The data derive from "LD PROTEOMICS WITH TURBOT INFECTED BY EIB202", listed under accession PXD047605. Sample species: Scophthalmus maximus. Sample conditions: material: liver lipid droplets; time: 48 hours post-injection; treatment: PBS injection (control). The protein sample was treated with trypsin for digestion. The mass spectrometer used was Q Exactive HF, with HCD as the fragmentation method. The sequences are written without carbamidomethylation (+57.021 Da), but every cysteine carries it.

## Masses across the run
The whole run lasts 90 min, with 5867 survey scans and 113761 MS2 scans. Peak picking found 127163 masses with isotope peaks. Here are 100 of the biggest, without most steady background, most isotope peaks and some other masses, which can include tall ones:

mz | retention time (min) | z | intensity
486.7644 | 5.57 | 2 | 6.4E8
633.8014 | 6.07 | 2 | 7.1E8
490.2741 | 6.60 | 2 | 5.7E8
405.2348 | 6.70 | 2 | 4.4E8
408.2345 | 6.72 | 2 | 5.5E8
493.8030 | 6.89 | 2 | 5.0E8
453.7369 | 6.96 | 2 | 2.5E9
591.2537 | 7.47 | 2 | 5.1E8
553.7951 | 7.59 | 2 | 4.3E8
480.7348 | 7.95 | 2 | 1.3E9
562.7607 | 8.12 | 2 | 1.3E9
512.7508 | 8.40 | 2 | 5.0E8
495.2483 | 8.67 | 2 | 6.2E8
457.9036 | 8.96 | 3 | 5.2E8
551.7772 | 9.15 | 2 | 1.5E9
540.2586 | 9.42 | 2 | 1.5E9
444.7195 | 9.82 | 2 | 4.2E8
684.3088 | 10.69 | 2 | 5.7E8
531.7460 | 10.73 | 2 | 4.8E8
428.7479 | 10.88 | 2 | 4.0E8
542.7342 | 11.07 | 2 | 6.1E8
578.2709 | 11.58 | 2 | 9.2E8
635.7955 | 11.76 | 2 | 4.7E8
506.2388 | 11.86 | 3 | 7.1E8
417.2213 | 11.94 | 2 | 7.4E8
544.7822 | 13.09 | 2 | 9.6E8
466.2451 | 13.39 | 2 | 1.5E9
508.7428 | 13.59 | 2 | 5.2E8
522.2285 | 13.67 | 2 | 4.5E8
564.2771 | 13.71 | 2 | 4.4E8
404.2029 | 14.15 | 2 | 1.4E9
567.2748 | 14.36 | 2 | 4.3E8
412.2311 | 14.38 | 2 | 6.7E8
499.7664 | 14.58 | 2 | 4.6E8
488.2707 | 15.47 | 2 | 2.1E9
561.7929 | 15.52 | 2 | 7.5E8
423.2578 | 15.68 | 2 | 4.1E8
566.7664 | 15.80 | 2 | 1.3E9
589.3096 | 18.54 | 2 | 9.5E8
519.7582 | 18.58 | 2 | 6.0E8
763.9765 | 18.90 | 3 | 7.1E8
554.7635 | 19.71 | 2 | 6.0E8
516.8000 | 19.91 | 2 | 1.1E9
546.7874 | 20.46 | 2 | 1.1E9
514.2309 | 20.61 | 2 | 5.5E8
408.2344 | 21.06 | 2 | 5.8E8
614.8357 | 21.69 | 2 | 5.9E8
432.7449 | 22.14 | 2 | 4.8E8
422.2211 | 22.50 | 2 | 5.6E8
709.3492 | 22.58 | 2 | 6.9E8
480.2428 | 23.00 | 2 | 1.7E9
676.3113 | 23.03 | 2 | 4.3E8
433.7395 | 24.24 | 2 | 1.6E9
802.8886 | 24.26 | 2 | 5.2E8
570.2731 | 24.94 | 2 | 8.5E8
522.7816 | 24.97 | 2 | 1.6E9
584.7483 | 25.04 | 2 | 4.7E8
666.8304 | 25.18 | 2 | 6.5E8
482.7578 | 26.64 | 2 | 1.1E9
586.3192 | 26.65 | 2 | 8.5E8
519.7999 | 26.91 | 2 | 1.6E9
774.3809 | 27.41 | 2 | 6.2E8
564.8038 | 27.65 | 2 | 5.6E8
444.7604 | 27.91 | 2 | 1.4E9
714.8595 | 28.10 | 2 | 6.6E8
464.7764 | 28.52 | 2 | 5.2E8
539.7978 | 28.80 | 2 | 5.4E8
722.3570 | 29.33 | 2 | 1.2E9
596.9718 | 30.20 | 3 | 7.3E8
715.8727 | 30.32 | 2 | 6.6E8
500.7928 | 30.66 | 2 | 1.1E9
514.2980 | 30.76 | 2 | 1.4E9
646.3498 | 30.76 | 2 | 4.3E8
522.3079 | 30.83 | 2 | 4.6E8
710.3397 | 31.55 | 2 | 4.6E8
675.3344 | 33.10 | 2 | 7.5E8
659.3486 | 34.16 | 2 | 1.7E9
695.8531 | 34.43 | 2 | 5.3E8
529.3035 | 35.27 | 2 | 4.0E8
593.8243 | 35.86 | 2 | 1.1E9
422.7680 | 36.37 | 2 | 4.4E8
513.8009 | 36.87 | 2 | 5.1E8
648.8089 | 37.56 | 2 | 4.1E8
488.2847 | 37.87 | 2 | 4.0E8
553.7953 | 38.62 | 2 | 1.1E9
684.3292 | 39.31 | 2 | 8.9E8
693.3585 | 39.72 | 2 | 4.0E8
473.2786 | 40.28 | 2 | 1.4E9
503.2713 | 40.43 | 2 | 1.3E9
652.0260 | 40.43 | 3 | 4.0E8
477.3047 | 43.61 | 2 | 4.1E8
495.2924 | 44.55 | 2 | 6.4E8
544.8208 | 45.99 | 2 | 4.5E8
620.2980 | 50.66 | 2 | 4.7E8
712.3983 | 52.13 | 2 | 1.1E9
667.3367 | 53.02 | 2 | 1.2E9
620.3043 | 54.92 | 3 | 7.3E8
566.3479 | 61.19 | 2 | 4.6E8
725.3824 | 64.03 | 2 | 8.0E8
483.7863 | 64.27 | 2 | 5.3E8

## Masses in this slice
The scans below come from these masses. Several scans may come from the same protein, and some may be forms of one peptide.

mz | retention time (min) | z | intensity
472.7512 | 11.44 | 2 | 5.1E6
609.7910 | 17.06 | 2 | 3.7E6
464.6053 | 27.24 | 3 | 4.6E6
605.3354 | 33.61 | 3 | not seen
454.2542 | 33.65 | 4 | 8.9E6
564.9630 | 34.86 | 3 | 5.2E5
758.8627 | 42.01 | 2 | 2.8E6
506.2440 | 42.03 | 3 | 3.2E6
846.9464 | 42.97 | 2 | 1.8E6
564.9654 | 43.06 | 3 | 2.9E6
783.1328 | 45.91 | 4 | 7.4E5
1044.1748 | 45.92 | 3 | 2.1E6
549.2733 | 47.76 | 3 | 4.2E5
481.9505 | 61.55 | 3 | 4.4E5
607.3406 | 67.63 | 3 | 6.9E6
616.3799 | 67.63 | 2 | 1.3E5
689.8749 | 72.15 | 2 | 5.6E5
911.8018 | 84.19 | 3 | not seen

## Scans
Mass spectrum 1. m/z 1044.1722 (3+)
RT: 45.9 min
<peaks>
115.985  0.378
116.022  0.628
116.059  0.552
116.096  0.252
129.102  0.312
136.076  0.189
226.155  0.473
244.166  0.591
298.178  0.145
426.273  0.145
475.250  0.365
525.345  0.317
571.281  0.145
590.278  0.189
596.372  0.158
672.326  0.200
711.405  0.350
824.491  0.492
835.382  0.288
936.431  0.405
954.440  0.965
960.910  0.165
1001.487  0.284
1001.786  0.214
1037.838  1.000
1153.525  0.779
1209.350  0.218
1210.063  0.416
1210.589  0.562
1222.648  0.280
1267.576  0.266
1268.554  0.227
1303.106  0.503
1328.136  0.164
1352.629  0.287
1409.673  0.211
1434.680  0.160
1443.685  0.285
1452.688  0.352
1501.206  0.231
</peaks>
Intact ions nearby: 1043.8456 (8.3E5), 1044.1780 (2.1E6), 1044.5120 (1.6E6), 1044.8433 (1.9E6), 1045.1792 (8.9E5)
Proposed peptides:
1. KPSLVADLPWDGVRPQSPSYSGSDDSGSPK with an M+1 precursor (confidence 90%)
From: PH domain-containing protein (F2P81_006709, A0A6A4TD49)
Annotated peaks: 244.166 -> y_2 | 475.250 -> y_5 | 590.278 -> y_6 | 954.440 -> y_19++ | 1153.525 -> y_22++ | 1210.063 -> y_23++ | 1267.576 -> y_24++ | 1303.106 -> y_25++ | 1352.629 -> y_26++ | 1452.688 -> y_28++ | 1501.206 -> y_29++ | 226.155 -> b_2 | 426.273 -> b_4 | 525.345 -> b_5 | 596.372 -> b_6 | 711.405 -> b_7 | 824.491 -> b_8 | 1222.648 -> b_11 | 1328.136 -> b_25++ | 1443.685 -> b_28++ | 129.102 -> y_1-H2O | 1434.680 -> b_28-H2O++ | 1037.838 -> prec-H2O+++ | 298.178 -> int. PSL | 136.076 -> imm. Y

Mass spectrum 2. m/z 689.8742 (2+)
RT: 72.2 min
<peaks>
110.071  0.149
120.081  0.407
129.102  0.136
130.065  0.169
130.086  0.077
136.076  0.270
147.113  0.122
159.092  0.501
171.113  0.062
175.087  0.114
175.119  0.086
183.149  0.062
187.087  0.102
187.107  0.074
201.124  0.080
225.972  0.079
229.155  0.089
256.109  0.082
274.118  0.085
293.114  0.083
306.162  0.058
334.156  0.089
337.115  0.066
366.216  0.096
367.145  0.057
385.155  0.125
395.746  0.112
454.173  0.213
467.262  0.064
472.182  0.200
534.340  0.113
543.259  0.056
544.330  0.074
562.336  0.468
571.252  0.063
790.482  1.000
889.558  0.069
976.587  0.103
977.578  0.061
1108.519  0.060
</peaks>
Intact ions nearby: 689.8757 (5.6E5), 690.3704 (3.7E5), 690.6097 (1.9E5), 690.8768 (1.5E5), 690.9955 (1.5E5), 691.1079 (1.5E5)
Proposed peptides:
1. ESWSVPLLTHPL (confidence 99%)
From: PH domain-containing protein (F2P81_006709, A0A6A4TD49)
Annotated peaks: 229.155 -> y_2 | 366.216 -> y_3 | 467.262 -> y_4 | 790.482 -> y_7 | 395.746 -> y_7++ | 889.558 -> y_8 | 976.587 -> y_9 | 562.336 -> y_5-H2O | 385.155 -> b_3-H2O | 472.182 -> b_4-H2O | 571.252 -> b_5-H2O | 187.107 -> int. SV | 256.109 -> int. SW-H2O | 274.118 -> int. SW | 110.071 -> imm. H | 159.092 -> imm. W

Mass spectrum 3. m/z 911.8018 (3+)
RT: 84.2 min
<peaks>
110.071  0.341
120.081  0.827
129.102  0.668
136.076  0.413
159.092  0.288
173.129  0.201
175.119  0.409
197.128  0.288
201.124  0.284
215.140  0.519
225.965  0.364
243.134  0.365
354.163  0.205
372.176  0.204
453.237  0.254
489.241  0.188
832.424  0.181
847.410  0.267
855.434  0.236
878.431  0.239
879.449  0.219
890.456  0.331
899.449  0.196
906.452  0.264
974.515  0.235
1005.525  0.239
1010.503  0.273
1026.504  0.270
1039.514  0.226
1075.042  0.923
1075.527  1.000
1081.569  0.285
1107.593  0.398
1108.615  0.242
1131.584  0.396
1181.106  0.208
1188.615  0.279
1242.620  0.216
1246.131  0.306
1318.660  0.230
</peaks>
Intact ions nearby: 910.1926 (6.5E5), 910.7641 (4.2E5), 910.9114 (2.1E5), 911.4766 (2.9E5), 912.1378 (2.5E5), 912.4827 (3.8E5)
Proposed peptides:
1. ELEVLPNIWALHEWSNWLTPER with an M+1 precursor (confidence 85%)
2. none of these (confidence 15%)
From: Acyl-coenzyme A diphosphatase NUDT19 (nudt19, A0A8D2ZZT7)
Annotated peaks: 175.119 -> y_1 | 1026.504 -> y_16++ | 1075.042 -> y_17++ | 1131.584 -> y_18++ | 1181.106 -> y_19++ | 243.134 -> b_2 | 372.176 -> b_3 | 354.163 -> b_3-H2O | 453.237 -> b_4-H2O | 215.140 -> a_2 | 110.071 -> imm. H | 159.092 -> imm. W

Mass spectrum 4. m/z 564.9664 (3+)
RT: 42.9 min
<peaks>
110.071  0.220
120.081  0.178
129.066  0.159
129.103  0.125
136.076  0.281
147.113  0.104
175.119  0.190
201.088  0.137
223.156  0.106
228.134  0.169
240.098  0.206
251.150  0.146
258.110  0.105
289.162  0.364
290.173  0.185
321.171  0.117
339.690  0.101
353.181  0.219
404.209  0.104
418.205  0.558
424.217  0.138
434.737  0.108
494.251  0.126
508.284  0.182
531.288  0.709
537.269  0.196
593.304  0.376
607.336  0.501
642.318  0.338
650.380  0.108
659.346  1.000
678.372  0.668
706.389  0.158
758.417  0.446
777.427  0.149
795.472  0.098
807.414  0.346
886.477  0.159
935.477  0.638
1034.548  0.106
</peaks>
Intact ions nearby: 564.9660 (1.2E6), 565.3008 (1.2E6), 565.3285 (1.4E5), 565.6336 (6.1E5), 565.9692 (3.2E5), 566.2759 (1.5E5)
Proposed peptides:
1. HIGWLAEQVQLEGGR (confidence 99%)
From: PH domain-containing protein (F2P81_006709, A0A6A4TD49)
Annotated peaks: 175.119 -> y_1 | 289.162 -> y_3 | 418.205 -> y_4 | 531.288 -> y_5 | 659.346 -> y_6 | 758.417 -> y_7 | 886.477 -> y_8 | 251.150 -> b_2 | 494.251 -> b_4 | 607.336 -> b_5 | 678.372 -> b_6 | 339.690 -> b_6++ | 807.414 -> b_7 | 404.209 -> b_7++ | 935.477 -> b_8 | 1034.548 -> b_9 | 642.318 -> y_6-NH3 | 321.171 -> y_6-H2O++ | 434.737 -> y_8-H2O++ | 223.156 -> a_2 | 650.380 -> a_6 | 201.088 -> int. AE | 228.134 -> int. QV | 240.098 -> int. EQ-H2O | 258.110 -> int. EQ | 110.071 -> imm. H

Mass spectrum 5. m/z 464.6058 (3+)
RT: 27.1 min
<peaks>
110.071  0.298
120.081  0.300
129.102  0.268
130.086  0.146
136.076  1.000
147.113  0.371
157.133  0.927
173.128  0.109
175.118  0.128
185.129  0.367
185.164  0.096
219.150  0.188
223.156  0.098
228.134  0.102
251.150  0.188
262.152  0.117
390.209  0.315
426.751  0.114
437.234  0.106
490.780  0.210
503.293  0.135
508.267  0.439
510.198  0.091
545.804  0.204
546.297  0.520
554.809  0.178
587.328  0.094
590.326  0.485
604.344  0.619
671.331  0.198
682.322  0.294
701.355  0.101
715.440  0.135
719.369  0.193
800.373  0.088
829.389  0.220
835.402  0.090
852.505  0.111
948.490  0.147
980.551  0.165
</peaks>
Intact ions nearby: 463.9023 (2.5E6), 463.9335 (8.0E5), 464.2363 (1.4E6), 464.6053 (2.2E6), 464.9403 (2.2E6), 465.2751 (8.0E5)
Proposed peptides:
1. ALVQGAHAAAELIK (confidence 90%)
From: PH domain-containing protein (F2P81_006709, A0A6A4TD49)
Annotated peaks: 147.113 -> y_1 | 715.440 -> y_7 | 426.751 -> y_8++ | 980.551 -> y_10 | 490.780 -> y_10++ | 554.809 -> y_11++ | 604.344 -> y_12++ | 185.129 -> b_2 | 129.102 -> y_1-H2O | 130.086 -> y_1-NH3 | 545.804 -> y_11-H2O++ | 546.297 -> y_11-NH3++ | 437.234 -> b_10-NH3++ | 157.133 -> a_2 | 228.134 -> int. VQ | 110.071 -> imm. H

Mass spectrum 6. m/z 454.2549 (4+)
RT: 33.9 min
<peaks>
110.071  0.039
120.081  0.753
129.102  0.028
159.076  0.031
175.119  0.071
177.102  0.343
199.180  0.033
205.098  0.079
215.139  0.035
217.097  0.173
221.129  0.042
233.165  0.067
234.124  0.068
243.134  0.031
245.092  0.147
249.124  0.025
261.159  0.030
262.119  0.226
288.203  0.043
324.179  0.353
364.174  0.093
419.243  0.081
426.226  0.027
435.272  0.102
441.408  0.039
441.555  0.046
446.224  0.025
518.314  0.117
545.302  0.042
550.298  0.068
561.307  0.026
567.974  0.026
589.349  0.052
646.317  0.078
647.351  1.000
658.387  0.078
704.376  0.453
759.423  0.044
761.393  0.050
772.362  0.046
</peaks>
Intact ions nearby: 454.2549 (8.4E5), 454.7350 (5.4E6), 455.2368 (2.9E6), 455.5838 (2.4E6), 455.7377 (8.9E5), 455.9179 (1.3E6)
Proposed peptides:
1. LLELHSPDGQHTVVLR (confidence 60%)
2. VRDIELVNDLPDFLR (confidence 20%)
3. none of these (confidence 20%)
Another sequence also explains some of the peaks.
From: PH domain-containing protein (F2P81_006709, A0A6A4TD49), if the peptide is right
Annotated peaks (best match): 175.119 -> y_1 | 288.203 -> y_2 | 561.307 -> y_10++ | 199.180 -> a_2 | 110.071 -> imm. H

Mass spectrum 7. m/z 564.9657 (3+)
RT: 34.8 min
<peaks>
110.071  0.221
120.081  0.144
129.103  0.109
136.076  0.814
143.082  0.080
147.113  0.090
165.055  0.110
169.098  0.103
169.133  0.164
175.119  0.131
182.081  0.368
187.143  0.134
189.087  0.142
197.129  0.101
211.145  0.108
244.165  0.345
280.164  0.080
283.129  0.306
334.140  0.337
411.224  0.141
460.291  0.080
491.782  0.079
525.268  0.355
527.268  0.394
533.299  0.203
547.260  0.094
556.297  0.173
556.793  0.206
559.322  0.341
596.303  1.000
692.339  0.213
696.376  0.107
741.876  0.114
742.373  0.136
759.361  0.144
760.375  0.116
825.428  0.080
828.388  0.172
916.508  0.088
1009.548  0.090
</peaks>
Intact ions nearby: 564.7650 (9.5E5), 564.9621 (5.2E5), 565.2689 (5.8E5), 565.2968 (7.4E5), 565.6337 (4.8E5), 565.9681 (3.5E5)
Proposed peptides:
1. LPVCDVALEHPSISR (confidence 99%)
From: FHA domain-containing protein (F2P81_003986, A0A6A4TK26)
Annotated peaks: 175.119 -> y_1 | 559.322 -> y_5 | 280.164 -> y_5++ | 696.376 -> y_6 | 825.428 -> y_7 | 1009.548 -> y_9 | 692.339 -> y_12++ | 741.876 -> y_13++ | 527.268 -> y_14+++ | 211.145 -> b_2 | 110.071 -> imm. H | 742.373 -> y_13++ M+1

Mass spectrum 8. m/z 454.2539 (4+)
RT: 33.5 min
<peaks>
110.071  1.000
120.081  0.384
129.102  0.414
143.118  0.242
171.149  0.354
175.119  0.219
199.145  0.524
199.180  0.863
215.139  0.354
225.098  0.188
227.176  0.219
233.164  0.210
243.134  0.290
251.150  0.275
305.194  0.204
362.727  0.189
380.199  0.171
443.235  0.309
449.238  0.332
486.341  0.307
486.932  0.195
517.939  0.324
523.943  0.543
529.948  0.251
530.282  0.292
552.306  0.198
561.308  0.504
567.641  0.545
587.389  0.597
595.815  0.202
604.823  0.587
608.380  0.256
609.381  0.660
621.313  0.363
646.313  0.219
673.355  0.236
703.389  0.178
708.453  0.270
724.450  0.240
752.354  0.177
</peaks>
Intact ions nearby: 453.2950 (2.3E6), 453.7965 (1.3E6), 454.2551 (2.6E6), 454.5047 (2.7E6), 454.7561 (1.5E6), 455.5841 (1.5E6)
Proposed peptides:
1. LLELHSPDGQHTVVLR (confidence 99%)
From: PH domain-containing protein (F2P81_006709, A0A6A4TD49)
Annotated peaks: 175.119 -> y_1 | 486.341 -> y_4 | 587.389 -> y_5 | 724.450 -> y_6 | 362.727 -> y_6++ | 561.308 -> y_10++ | 604.823 -> y_11++ | 673.355 -> y_12++ | 449.238 -> y_12+++ | 486.932 -> y_13+++ | 529.948 -> y_14+++ | 567.641 -> y_15+++ | 227.176 -> b_2 | 552.306 -> y_10-H2O++ | 595.815 -> y_11-H2O++ | 199.180 -> a_2 | 171.149 -> int. VV-CO | 199.145 -> int. VV | 215.139 -> int. LE-CO | 225.098 -> int. HS | 243.134 -> int. LE | 251.150 -> int. LH | 110.071 -> imm. H | 530.282 -> y_14+++ M+1

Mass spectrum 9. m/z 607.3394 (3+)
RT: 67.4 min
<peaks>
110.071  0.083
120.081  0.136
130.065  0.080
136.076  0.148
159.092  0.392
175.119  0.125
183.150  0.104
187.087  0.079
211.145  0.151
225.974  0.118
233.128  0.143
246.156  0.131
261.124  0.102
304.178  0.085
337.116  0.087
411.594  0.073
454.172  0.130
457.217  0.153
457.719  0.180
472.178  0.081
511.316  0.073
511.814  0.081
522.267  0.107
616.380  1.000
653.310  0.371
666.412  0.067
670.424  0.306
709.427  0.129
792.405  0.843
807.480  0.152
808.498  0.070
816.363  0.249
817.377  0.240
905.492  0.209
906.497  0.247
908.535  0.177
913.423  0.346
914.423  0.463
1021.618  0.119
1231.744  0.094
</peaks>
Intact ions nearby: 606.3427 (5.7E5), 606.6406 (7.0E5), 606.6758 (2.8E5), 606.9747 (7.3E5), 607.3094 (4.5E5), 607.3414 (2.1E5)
Against scan 2, the neutral mass is about 441.26 Da heavier. Moved by the same mass, divided by the ion's charge: that scan's y_2 to 670.424 (y_6 here), y_3 to 807.480 (y_7 here), y_4 to 908.535 (y_8 here), y_7 to 1231.744 (y_11 here), y_7++ to 616.380 (y_11++ here).
Proposed peptides:
1. ESWSVPLLTHPLLATR (confidence 90%)
From: PH domain-containing protein (F2P81_006709, A0A6A4TD49)
Annotated peaks: 175.119 -> y_1 | 670.424 -> y_6 | 807.480 -> y_7 | 908.535 -> y_8 | 1021.618 -> y_9 | 511.316 -> y_9++ | 1231.744 -> y_11 | 616.380 -> y_11++ | 709.427 -> y_13++ | 472.178 -> b_4-H2O | 110.071 -> imm. H | 159.092 -> imm. W | 511.814 -> y_9++ M+1
Looks chimeric with: FRPLYDIPYMFEAR (3+, m/z 606.64): 246.156 -> y_2 | 304.178 -> b_2 | 522.267 -> y_4 | 653.310 -> y_5 | 792.405 -> b_6 | 905.492 -> b_7 | 913.423 -> y_7

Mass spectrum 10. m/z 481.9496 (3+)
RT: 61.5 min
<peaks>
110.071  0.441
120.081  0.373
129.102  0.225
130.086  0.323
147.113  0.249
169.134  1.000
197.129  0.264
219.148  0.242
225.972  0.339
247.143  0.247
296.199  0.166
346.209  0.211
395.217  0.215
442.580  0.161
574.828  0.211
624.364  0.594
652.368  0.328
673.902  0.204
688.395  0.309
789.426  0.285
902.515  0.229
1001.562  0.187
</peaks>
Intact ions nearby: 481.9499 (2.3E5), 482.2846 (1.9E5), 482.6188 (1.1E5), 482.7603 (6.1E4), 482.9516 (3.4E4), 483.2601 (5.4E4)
Proposed peptides:
1. PVVFVLHSFLSAK (confidence 99%)
From: PH domain-containing protein (F2P81_006709, A0A6A4TD49)
Annotated peaks: 147.113 -> y_1 | 652.368 -> y_6 | 789.426 -> y_7 | 395.217 -> y_7++ | 902.515 -> y_8 | 574.828 -> y_10++ | 624.364 -> y_11++ | 673.902 -> y_12++ | 197.129 -> b_2 | 296.199 -> b_3 | 129.102 -> y_1-H2O | 130.086 -> y_1-NH3 | 169.134 -> a_2 | 219.148 -> int. VF-CO | 247.143 -> int. VF | 110.071 -> imm. H | 120.081 -> imm. F

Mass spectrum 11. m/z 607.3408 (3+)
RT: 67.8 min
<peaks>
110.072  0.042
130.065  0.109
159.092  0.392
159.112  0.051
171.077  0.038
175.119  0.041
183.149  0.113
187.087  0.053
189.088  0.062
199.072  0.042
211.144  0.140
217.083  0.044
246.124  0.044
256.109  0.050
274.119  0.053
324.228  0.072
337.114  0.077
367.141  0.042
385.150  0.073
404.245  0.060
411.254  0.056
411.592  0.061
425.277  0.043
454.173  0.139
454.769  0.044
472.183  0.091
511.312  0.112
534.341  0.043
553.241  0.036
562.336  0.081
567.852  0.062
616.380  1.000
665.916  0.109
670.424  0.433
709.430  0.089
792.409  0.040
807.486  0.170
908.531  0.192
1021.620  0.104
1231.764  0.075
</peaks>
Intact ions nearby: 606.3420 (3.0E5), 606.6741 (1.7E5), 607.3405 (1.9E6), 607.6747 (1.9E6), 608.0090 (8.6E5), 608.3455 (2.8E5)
The same precursor as scan 9 and at about the same time. Recurring here: that scan's y_6, y_7, y_8, y_9, y_9++, y_11, y_11++ and y_13++.
Proposed peptides:
1. ESWSVPLLTHPLLATR (confidence 99%)
From: PH domain-containing protein (F2P81_006709, A0A6A4TD49)
Annotated peaks: 175.119 -> y_1 | 670.424 -> y_6 | 807.486 -> y_7 | 404.245 -> y_7++ | 908.531 -> y_8 | 454.769 -> y_8++ | 1021.620 -> y_9 | 511.312 -> y_9++ | 567.852 -> y_10++ | 1231.764 -> y_11 | 616.380 -> y_11++ | 665.916 -> y_12++ | 709.430 -> y_13++ | 217.083 -> b_2 | 199.072 -> b_2-H2O | 385.150 -> b_3-H2O | 472.183 -> b_4-H2O | 189.088 -> a_2 | 183.149 -> int. PL-CO | 211.144 -> int. PL | 246.124 -> int. SW-CO | 256.109 -> int. SW-H2O | 274.119 -> int. SW | 324.228 -> int. PLL | 425.277 -> int. PLLT | 562.336 -> int. PLLTH | 110.072 -> imm. H | 159.092 -> imm. W

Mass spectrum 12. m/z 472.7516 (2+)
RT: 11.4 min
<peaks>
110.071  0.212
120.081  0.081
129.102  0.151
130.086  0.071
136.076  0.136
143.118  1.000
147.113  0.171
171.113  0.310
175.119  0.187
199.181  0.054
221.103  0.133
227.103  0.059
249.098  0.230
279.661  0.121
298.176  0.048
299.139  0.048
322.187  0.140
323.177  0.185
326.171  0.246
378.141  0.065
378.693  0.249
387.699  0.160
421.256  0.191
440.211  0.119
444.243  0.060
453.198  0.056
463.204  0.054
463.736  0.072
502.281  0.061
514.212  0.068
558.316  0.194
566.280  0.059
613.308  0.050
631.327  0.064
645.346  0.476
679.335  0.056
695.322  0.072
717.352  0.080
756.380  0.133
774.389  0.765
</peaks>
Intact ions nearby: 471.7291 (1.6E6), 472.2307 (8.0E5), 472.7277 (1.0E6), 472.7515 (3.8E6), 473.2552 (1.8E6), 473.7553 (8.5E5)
Proposed peptides:
1. GIESHVFR (confidence 99%)
From: PH domain-containing protein (F2P81_006709, A0A6A4TD49)
Annotated peaks: 175.119 -> y_1 | 322.187 -> y_2 | 421.256 -> y_3 | 558.316 -> y_4 | 279.661 -> y_4++ | 645.346 -> y_5 | 323.177 -> y_5++ | 774.389 -> y_6 | 387.699 -> y_6++ | 444.243 -> y_7++ | 171.113 -> b_2 | 756.380 -> y_6-H2O | 378.693 -> y_6-H2O++ | 143.118 -> a_2 | 110.071 -> imm. H | 120.081 -> imm. F

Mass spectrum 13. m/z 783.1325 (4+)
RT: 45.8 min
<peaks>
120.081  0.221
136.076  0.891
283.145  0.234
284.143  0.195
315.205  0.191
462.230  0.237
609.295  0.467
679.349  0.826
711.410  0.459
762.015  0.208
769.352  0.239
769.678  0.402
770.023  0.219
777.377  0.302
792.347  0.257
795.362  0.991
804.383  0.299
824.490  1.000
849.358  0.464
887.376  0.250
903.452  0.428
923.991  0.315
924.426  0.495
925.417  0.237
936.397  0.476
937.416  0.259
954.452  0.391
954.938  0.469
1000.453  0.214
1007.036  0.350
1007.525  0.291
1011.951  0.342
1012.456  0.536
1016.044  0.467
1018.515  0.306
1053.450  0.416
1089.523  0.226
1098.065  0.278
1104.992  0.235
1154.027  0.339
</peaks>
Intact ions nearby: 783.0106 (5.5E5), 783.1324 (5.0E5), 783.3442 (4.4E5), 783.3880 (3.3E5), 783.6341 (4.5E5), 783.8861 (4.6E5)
Proposed peptides:
1. KPSLVADLPWDGVRPQSPSYSGSDDSGSPK (confidence 90%)
From: PH domain-containing protein (F2P81_006709, A0A6A4TD49)
Annotated peaks: 792.347 -> y_8 | 849.358 -> y_9 | 936.397 -> y_10 | 954.452 -> y_19++ | 1011.951 -> y_20++ | 1104.992 -> y_21++ | 769.352 -> y_22+++ | 711.410 -> b_7 | 824.490 -> b_8 | 923.991 -> b_17++ | 1016.044 -> b_19++ | 1007.036 -> b_19-H2O++ | 1007.525 -> b_19-NH3++ | 284.143 -> int. PW | 136.076 -> imm. Y | 1012.456 -> y_20++ M+1
Looks chimeric with: AFVHWYVGEGM[+15.9949]EEGEFSEAR (3+, m/z 782.67): 462.230 -> y_4 | 795.362 -> y_7 | 804.383 -> b_6 | 903.452 -> b_7 | 1053.450 -> y_9 | 1089.523 -> b_9

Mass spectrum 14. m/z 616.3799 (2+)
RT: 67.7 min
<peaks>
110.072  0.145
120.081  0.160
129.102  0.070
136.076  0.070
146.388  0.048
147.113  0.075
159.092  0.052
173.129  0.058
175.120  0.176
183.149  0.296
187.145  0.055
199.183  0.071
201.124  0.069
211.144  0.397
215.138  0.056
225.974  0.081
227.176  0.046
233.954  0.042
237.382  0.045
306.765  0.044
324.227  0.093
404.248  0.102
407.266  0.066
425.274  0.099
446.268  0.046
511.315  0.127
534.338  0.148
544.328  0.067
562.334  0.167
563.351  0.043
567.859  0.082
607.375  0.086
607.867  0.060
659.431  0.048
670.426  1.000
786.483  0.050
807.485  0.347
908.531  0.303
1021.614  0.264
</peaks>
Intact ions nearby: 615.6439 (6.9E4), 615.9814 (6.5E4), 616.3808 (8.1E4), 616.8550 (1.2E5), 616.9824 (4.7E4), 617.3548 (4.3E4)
Compared with scan 9, the neutral mass is about 588.25 Da lighter. The two peak together, so the shorter may have broken off the longer in the ion source. Shared peaks include that scan's y_1, y_6, y_7, y_8, y_9 and y_9++.
Proposed peptides:
1. PLLTHPLLATR (confidence 99%)
From: PH domain-containing protein (F2P81_006709, A0A6A4TD49)
Annotated peaks: 175.120 -> y_1 | 670.426 -> y_6 | 807.485 -> y_7 | 404.248 -> y_7++ | 908.531 -> y_8 | 1021.614 -> y_9 | 511.315 -> y_9++ | 567.859 -> y_10++ | 211.144 -> b_2 | 324.227 -> b_3 | 425.274 -> b_4 | 562.334 -> b_5 | 407.266 -> b_4-H2O | 544.328 -> b_5-H2O | 183.149 -> a_2 | 534.338 -> a_5 | 607.375 -> prec-H2O++ | 607.867 -> prec-NH3++ | 187.145 -> int. LT-CO | 199.183 -> int. LL-CO | 215.138 -> int. LT | 227.176 -> int. LL | 110.072 -> imm. H

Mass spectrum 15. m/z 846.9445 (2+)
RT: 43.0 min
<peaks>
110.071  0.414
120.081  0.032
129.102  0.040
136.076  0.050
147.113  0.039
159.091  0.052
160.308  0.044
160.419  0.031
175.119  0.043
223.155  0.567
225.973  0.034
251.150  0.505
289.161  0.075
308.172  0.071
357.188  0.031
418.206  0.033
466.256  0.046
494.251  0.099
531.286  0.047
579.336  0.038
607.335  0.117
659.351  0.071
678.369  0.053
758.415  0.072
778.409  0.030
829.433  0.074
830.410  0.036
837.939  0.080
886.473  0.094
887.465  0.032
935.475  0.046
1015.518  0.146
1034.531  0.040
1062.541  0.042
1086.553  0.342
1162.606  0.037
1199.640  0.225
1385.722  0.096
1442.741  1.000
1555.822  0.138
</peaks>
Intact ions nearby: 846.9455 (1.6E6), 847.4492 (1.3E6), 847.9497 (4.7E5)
Same neutral mass as scan 4, in a different charge state and at about the same time. Recurring here: that scan's b_9, y_1, y_3, y_4, y_5, y_6, y_7 and y_8.
Proposed peptides:
1. HIGWLAEQVQLEGGR (confidence 99%)
From: PH domain-containing protein (F2P81_006709, A0A6A4TD49)
Annotated peaks: 175.119 -> y_1 | 289.161 -> y_3 | 418.206 -> y_4 | 531.286 -> y_5 | 659.351 -> y_6 | 758.415 -> y_7 | 886.473 -> y_8 | 1015.518 -> y_9 | 1086.553 -> y_10 | 1199.640 -> y_11 | 1385.722 -> y_12 | 1442.741 -> y_13 | 1555.822 -> y_14 | 778.409 -> y_14++ | 251.150 -> b_2 | 308.172 -> b_3 | 494.251 -> b_4 | 607.335 -> b_5 | 678.369 -> b_6 | 935.475 -> b_8 | 1034.531 -> b_9 | 1162.606 -> b_10 | 223.155 -> a_2 | 466.256 -> a_4 | 579.336 -> a_5 | 837.939 -> prec-H2O++ | 110.071 -> imm. H | 159.091 -> imm. W

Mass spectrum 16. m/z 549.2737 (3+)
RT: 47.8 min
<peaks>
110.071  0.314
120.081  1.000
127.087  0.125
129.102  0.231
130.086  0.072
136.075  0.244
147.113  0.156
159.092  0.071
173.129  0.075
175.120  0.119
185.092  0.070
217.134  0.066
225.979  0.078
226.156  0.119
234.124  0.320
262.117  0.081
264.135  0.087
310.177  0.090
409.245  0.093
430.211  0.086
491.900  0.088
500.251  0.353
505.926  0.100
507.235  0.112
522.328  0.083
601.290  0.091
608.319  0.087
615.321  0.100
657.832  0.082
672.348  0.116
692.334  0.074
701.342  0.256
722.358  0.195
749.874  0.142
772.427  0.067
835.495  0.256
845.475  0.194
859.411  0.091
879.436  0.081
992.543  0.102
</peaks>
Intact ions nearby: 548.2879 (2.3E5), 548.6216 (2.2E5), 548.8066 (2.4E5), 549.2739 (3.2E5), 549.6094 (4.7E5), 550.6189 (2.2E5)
Proposed peptides:
1. FPSLNDLHNFASQR (confidence 99%)
From: Acyl-coenzyme A diphosphatase NUDT19 (nudt19, A0A8D2ZZT7)
Annotated peaks: 175.120 -> y_1 | 608.319 -> y_5 | 722.358 -> y_6 | 859.411 -> y_7 | 430.211 -> y_7++ | 601.290 -> y_10++ | 657.832 -> y_11++ | 701.342 -> y_12++ | 749.874 -> y_13++ | 500.251 -> y_13+++ | 692.334 -> y_12-H2O++ | 217.134 -> a_2 | 185.092 -> int. PS | 234.124 -> int. NF-CO | 262.117 -> int. NF | 110.071 -> imm. H | 120.081 -> imm. F

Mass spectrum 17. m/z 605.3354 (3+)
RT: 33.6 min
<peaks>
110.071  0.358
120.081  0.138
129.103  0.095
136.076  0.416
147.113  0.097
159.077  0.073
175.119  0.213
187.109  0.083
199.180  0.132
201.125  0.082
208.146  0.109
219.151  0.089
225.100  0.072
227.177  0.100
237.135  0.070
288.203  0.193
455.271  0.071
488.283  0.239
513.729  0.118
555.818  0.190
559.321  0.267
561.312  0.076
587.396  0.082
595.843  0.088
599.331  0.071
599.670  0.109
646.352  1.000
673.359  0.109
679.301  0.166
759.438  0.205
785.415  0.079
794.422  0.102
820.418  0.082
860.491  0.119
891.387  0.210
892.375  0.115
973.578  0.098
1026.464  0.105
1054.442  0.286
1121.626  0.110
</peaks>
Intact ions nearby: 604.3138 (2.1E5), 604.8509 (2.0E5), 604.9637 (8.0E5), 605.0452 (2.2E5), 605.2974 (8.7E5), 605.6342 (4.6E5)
Same neutral mass as scan 8, in a different charge state and at about the same time. The peaks in common include scan 8's b_2, y_1, y_5, y_10++ and y_12++.
Proposed peptides:
1. LLELHSPDGQHTVVLR (confidence 90%)
From: PH domain-containing protein (F2P81_006709, A0A6A4TD49)
Annotated peaks: 175.119 -> y_1 | 288.203 -> y_2 | 587.396 -> y_5 | 455.271 -> y_8++ | 1121.626 -> y_10 | 561.312 -> y_10++ | 673.359 -> y_12++ | 794.422 -> y_14++ | 227.177 -> b_2 | 785.415 -> y_14-H2O++ | 199.180 -> a_2 | 599.331 -> prec-H2O+++ | 599.670 -> prec-NH3+++ | 110.071 -> imm. H

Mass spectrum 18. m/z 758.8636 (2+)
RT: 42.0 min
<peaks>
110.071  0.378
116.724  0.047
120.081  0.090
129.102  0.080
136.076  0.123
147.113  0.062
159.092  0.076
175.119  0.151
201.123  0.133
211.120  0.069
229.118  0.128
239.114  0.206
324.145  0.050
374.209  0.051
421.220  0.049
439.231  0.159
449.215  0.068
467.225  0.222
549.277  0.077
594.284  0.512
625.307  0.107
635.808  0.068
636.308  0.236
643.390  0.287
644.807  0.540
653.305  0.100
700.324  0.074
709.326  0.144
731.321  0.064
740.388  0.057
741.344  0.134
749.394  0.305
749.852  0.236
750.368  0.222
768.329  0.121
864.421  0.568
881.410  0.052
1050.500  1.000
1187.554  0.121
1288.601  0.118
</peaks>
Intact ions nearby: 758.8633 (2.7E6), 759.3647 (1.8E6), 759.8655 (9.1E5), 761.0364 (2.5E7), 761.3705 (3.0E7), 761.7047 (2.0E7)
Proposed peptides:
1. VETHWDLSSWTR (confidence 99%)
From: PH domain-containing protein (F2P81_006709, A0A6A4TD49)
Annotated peaks: 175.119 -> y_1 | 549.277 -> y_4 | 636.308 -> y_5 | 749.394 -> y_6 | 864.421 -> y_7 | 1050.500 -> y_8 | 1187.554 -> y_9 | 594.284 -> y_9++ | 1288.601 -> y_10 | 644.807 -> y_10++ | 709.326 -> y_11++ | 229.118 -> b_2 | 467.225 -> b_4 | 653.305 -> b_5 | 768.329 -> b_6 | 881.410 -> b_7 | 635.808 -> y_10-H2O++ | 700.324 -> y_11-H2O++ | 449.215 -> b_4-H2O | 201.123 -> a_2 | 439.231 -> a_4 | 625.307 -> a_5 | 749.852 -> prec-H2O++ | 211.120 -> int. TH-CO | 239.114 -> int. TH | 324.145 -> int. HW | 110.071 -> imm. H | 159.092 -> imm. W

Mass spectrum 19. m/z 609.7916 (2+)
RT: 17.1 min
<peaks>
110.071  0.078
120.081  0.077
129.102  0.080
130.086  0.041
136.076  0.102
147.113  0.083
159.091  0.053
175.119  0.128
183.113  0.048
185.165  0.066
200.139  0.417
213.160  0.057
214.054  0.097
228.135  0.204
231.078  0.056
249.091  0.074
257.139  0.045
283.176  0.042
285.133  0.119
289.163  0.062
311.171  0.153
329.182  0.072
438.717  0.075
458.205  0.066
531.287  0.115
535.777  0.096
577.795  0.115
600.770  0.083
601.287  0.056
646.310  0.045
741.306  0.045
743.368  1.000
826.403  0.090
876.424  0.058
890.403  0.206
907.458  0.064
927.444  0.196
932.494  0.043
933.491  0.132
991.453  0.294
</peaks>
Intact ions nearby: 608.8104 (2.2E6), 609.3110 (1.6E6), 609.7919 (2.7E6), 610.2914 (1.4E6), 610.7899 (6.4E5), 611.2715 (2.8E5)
Proposed peptides:
1. NLTM[+15.9949]PDLENR (confidence 99%)
From: PH domain-containing protein (F2P81_006709, A0A6A4TD49)
Annotated peaks: 175.119 -> y_1 | 289.163 -> y_2 | 531.287 -> y_4 | 646.310 -> y_5 | 743.368 -> y_6 | 890.403 -> y_7 | 991.453 -> y_8 | 228.135 -> b_2 | 329.182 -> b_3 | 826.403 -> y_7-CH4SO | 311.171 -> b_3-H2O | 458.205 -> b_4-H2O | 200.139 -> a_2 | 577.795 -> prec-CH4SO++ | 231.078 -> int. TM[+15.9949]-H2O | 249.091 -> int. TM[+15.9949]

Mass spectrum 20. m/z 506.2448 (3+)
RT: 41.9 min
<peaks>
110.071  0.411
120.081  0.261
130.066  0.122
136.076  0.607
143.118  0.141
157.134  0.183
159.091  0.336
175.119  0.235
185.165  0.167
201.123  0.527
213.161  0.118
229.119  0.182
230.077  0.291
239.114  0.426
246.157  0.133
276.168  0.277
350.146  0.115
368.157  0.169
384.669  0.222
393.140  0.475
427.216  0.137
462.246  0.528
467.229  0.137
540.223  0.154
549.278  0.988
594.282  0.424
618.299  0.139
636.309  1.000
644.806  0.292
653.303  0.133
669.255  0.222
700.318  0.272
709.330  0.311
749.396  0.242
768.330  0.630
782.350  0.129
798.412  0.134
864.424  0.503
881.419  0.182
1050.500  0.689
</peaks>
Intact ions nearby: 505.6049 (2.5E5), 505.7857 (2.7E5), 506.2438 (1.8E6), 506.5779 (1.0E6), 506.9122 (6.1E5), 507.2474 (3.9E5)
The same neutral mass as scan 18, at another charge and at about the same time. Shared peaks include scan 18's y_4, y_5, y_6, y_7, y_8, y_9++, y_10++ and y_11++.
Proposed peptides:
1. VETHWDLSSWTR (confidence 99%)
From: PH domain-containing protein (F2P81_006709, A0A6A4TD49)
Annotated peaks: 175.119 -> y_1 | 276.168 -> y_2 | 462.246 -> y_3 | 549.278 -> y_4 | 636.309 -> y_5 | 749.396 -> y_6 | 864.424 -> y_7 | 1050.500 -> y_8 | 594.282 -> y_9++ | 644.806 -> y_10++ | 709.330 -> y_11++ | 229.119 -> b_2 | 467.229 -> b_4 | 653.303 -> b_5 | 768.330 -> b_6 | 384.669 -> b_6++ | 881.419 -> b_7 | 618.299 -> y_5-H2O | 700.318 -> y_11-H2O++ | 201.123 -> a_2 | 239.114 -> int. TH | 350.146 -> int. ETH-H2O | 368.157 -> int. ETH | 540.223 -> int. THWD | 110.071 -> imm. H | 159.091 -> imm. W

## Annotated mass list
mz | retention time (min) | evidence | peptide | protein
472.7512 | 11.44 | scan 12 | GIESHVFR | PH domain-containing protein (A0A6A4TD49)
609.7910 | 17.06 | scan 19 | NLTM[+15.9949]PDLENR | PH domain-containing protein (A0A6A4TD49)
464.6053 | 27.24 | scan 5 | ALVQGAHAAAELIK | PH domain-containing protein (A0A6A4TD49)
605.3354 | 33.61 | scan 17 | LLELHSPDGQHTVVLR | PH domain-containing protein (A0A6A4TD49)
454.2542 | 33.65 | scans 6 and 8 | LLELHSPDGQHTVVLR | PH domain-containing protein (A0A6A4TD49)
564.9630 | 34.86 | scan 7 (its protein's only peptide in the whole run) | LPVCDVALEHPSISR | FHA domain-containing protein (A0A6A4TK26) (rests on one peptide)
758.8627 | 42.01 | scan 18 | VETHWDLSSWTR | PH domain-containing protein (A0A6A4TD49)
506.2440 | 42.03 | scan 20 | VETHWDLSSWTR | PH domain-containing protein (A0A6A4TD49)
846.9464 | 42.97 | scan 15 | HIGWLAEQVQLEGGR | PH domain-containing protein (A0A6A4TD49)
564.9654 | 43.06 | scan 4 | HIGWLAEQVQLEGGR | PH domain-containing protein (A0A6A4TD49)
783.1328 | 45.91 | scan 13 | KPSLVADLPWDGVRPQSPSYSGSDDSGSPK | PH domain-containing protein (A0A6A4TD49)
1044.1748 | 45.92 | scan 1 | KPSLVADLPWDGVRPQSPSYSGSDDSGSPK with an M+1 precursor | PH domain-containing protein (A0A6A4TD49)
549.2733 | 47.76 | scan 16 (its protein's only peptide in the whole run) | FPSLNDLHNFASQR | nudt19 (rests on one peptide)
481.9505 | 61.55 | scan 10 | PVVFVLHSFLSAK | PH domain-containing protein (A0A6A4TD49)
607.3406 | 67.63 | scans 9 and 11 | ESWSVPLLTHPLLATR | PH domain-containing protein (A0A6A4TD49)
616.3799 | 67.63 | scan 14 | PLLTHPLLATR | PH domain-containing protein (A0A6A4TD49)
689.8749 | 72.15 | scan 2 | ESWSVPLLTHPL | PH domain-containing protein (A0A6A4TD49)
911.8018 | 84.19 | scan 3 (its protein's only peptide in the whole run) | ELEVLPNIWALHEWSNWLTPER with an M+1 precursor | nudt19 (rests on one peptide)

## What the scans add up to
- Scans 1, 2, 4, 5, 8, 9, 10, 11, 12, 13, 14, 15, 17, 18, 19 and 20: 11 peptides of PH domain-containing protein (F2P81_006709, A0A6A4TD49). These scans cover residues 41-70, 95-120, 167-181, 207-222, 250-283 and 361-373 of its 381 residues. Scan 6 may belong here too.
- Scans 3 and 16: 2 peptides of Acyl-coenzyme A diphosphatase NUDT19 (nudt19, A0A8D2ZZT7). These scans cover residues 210-231 and 296-309 of its 408 residues.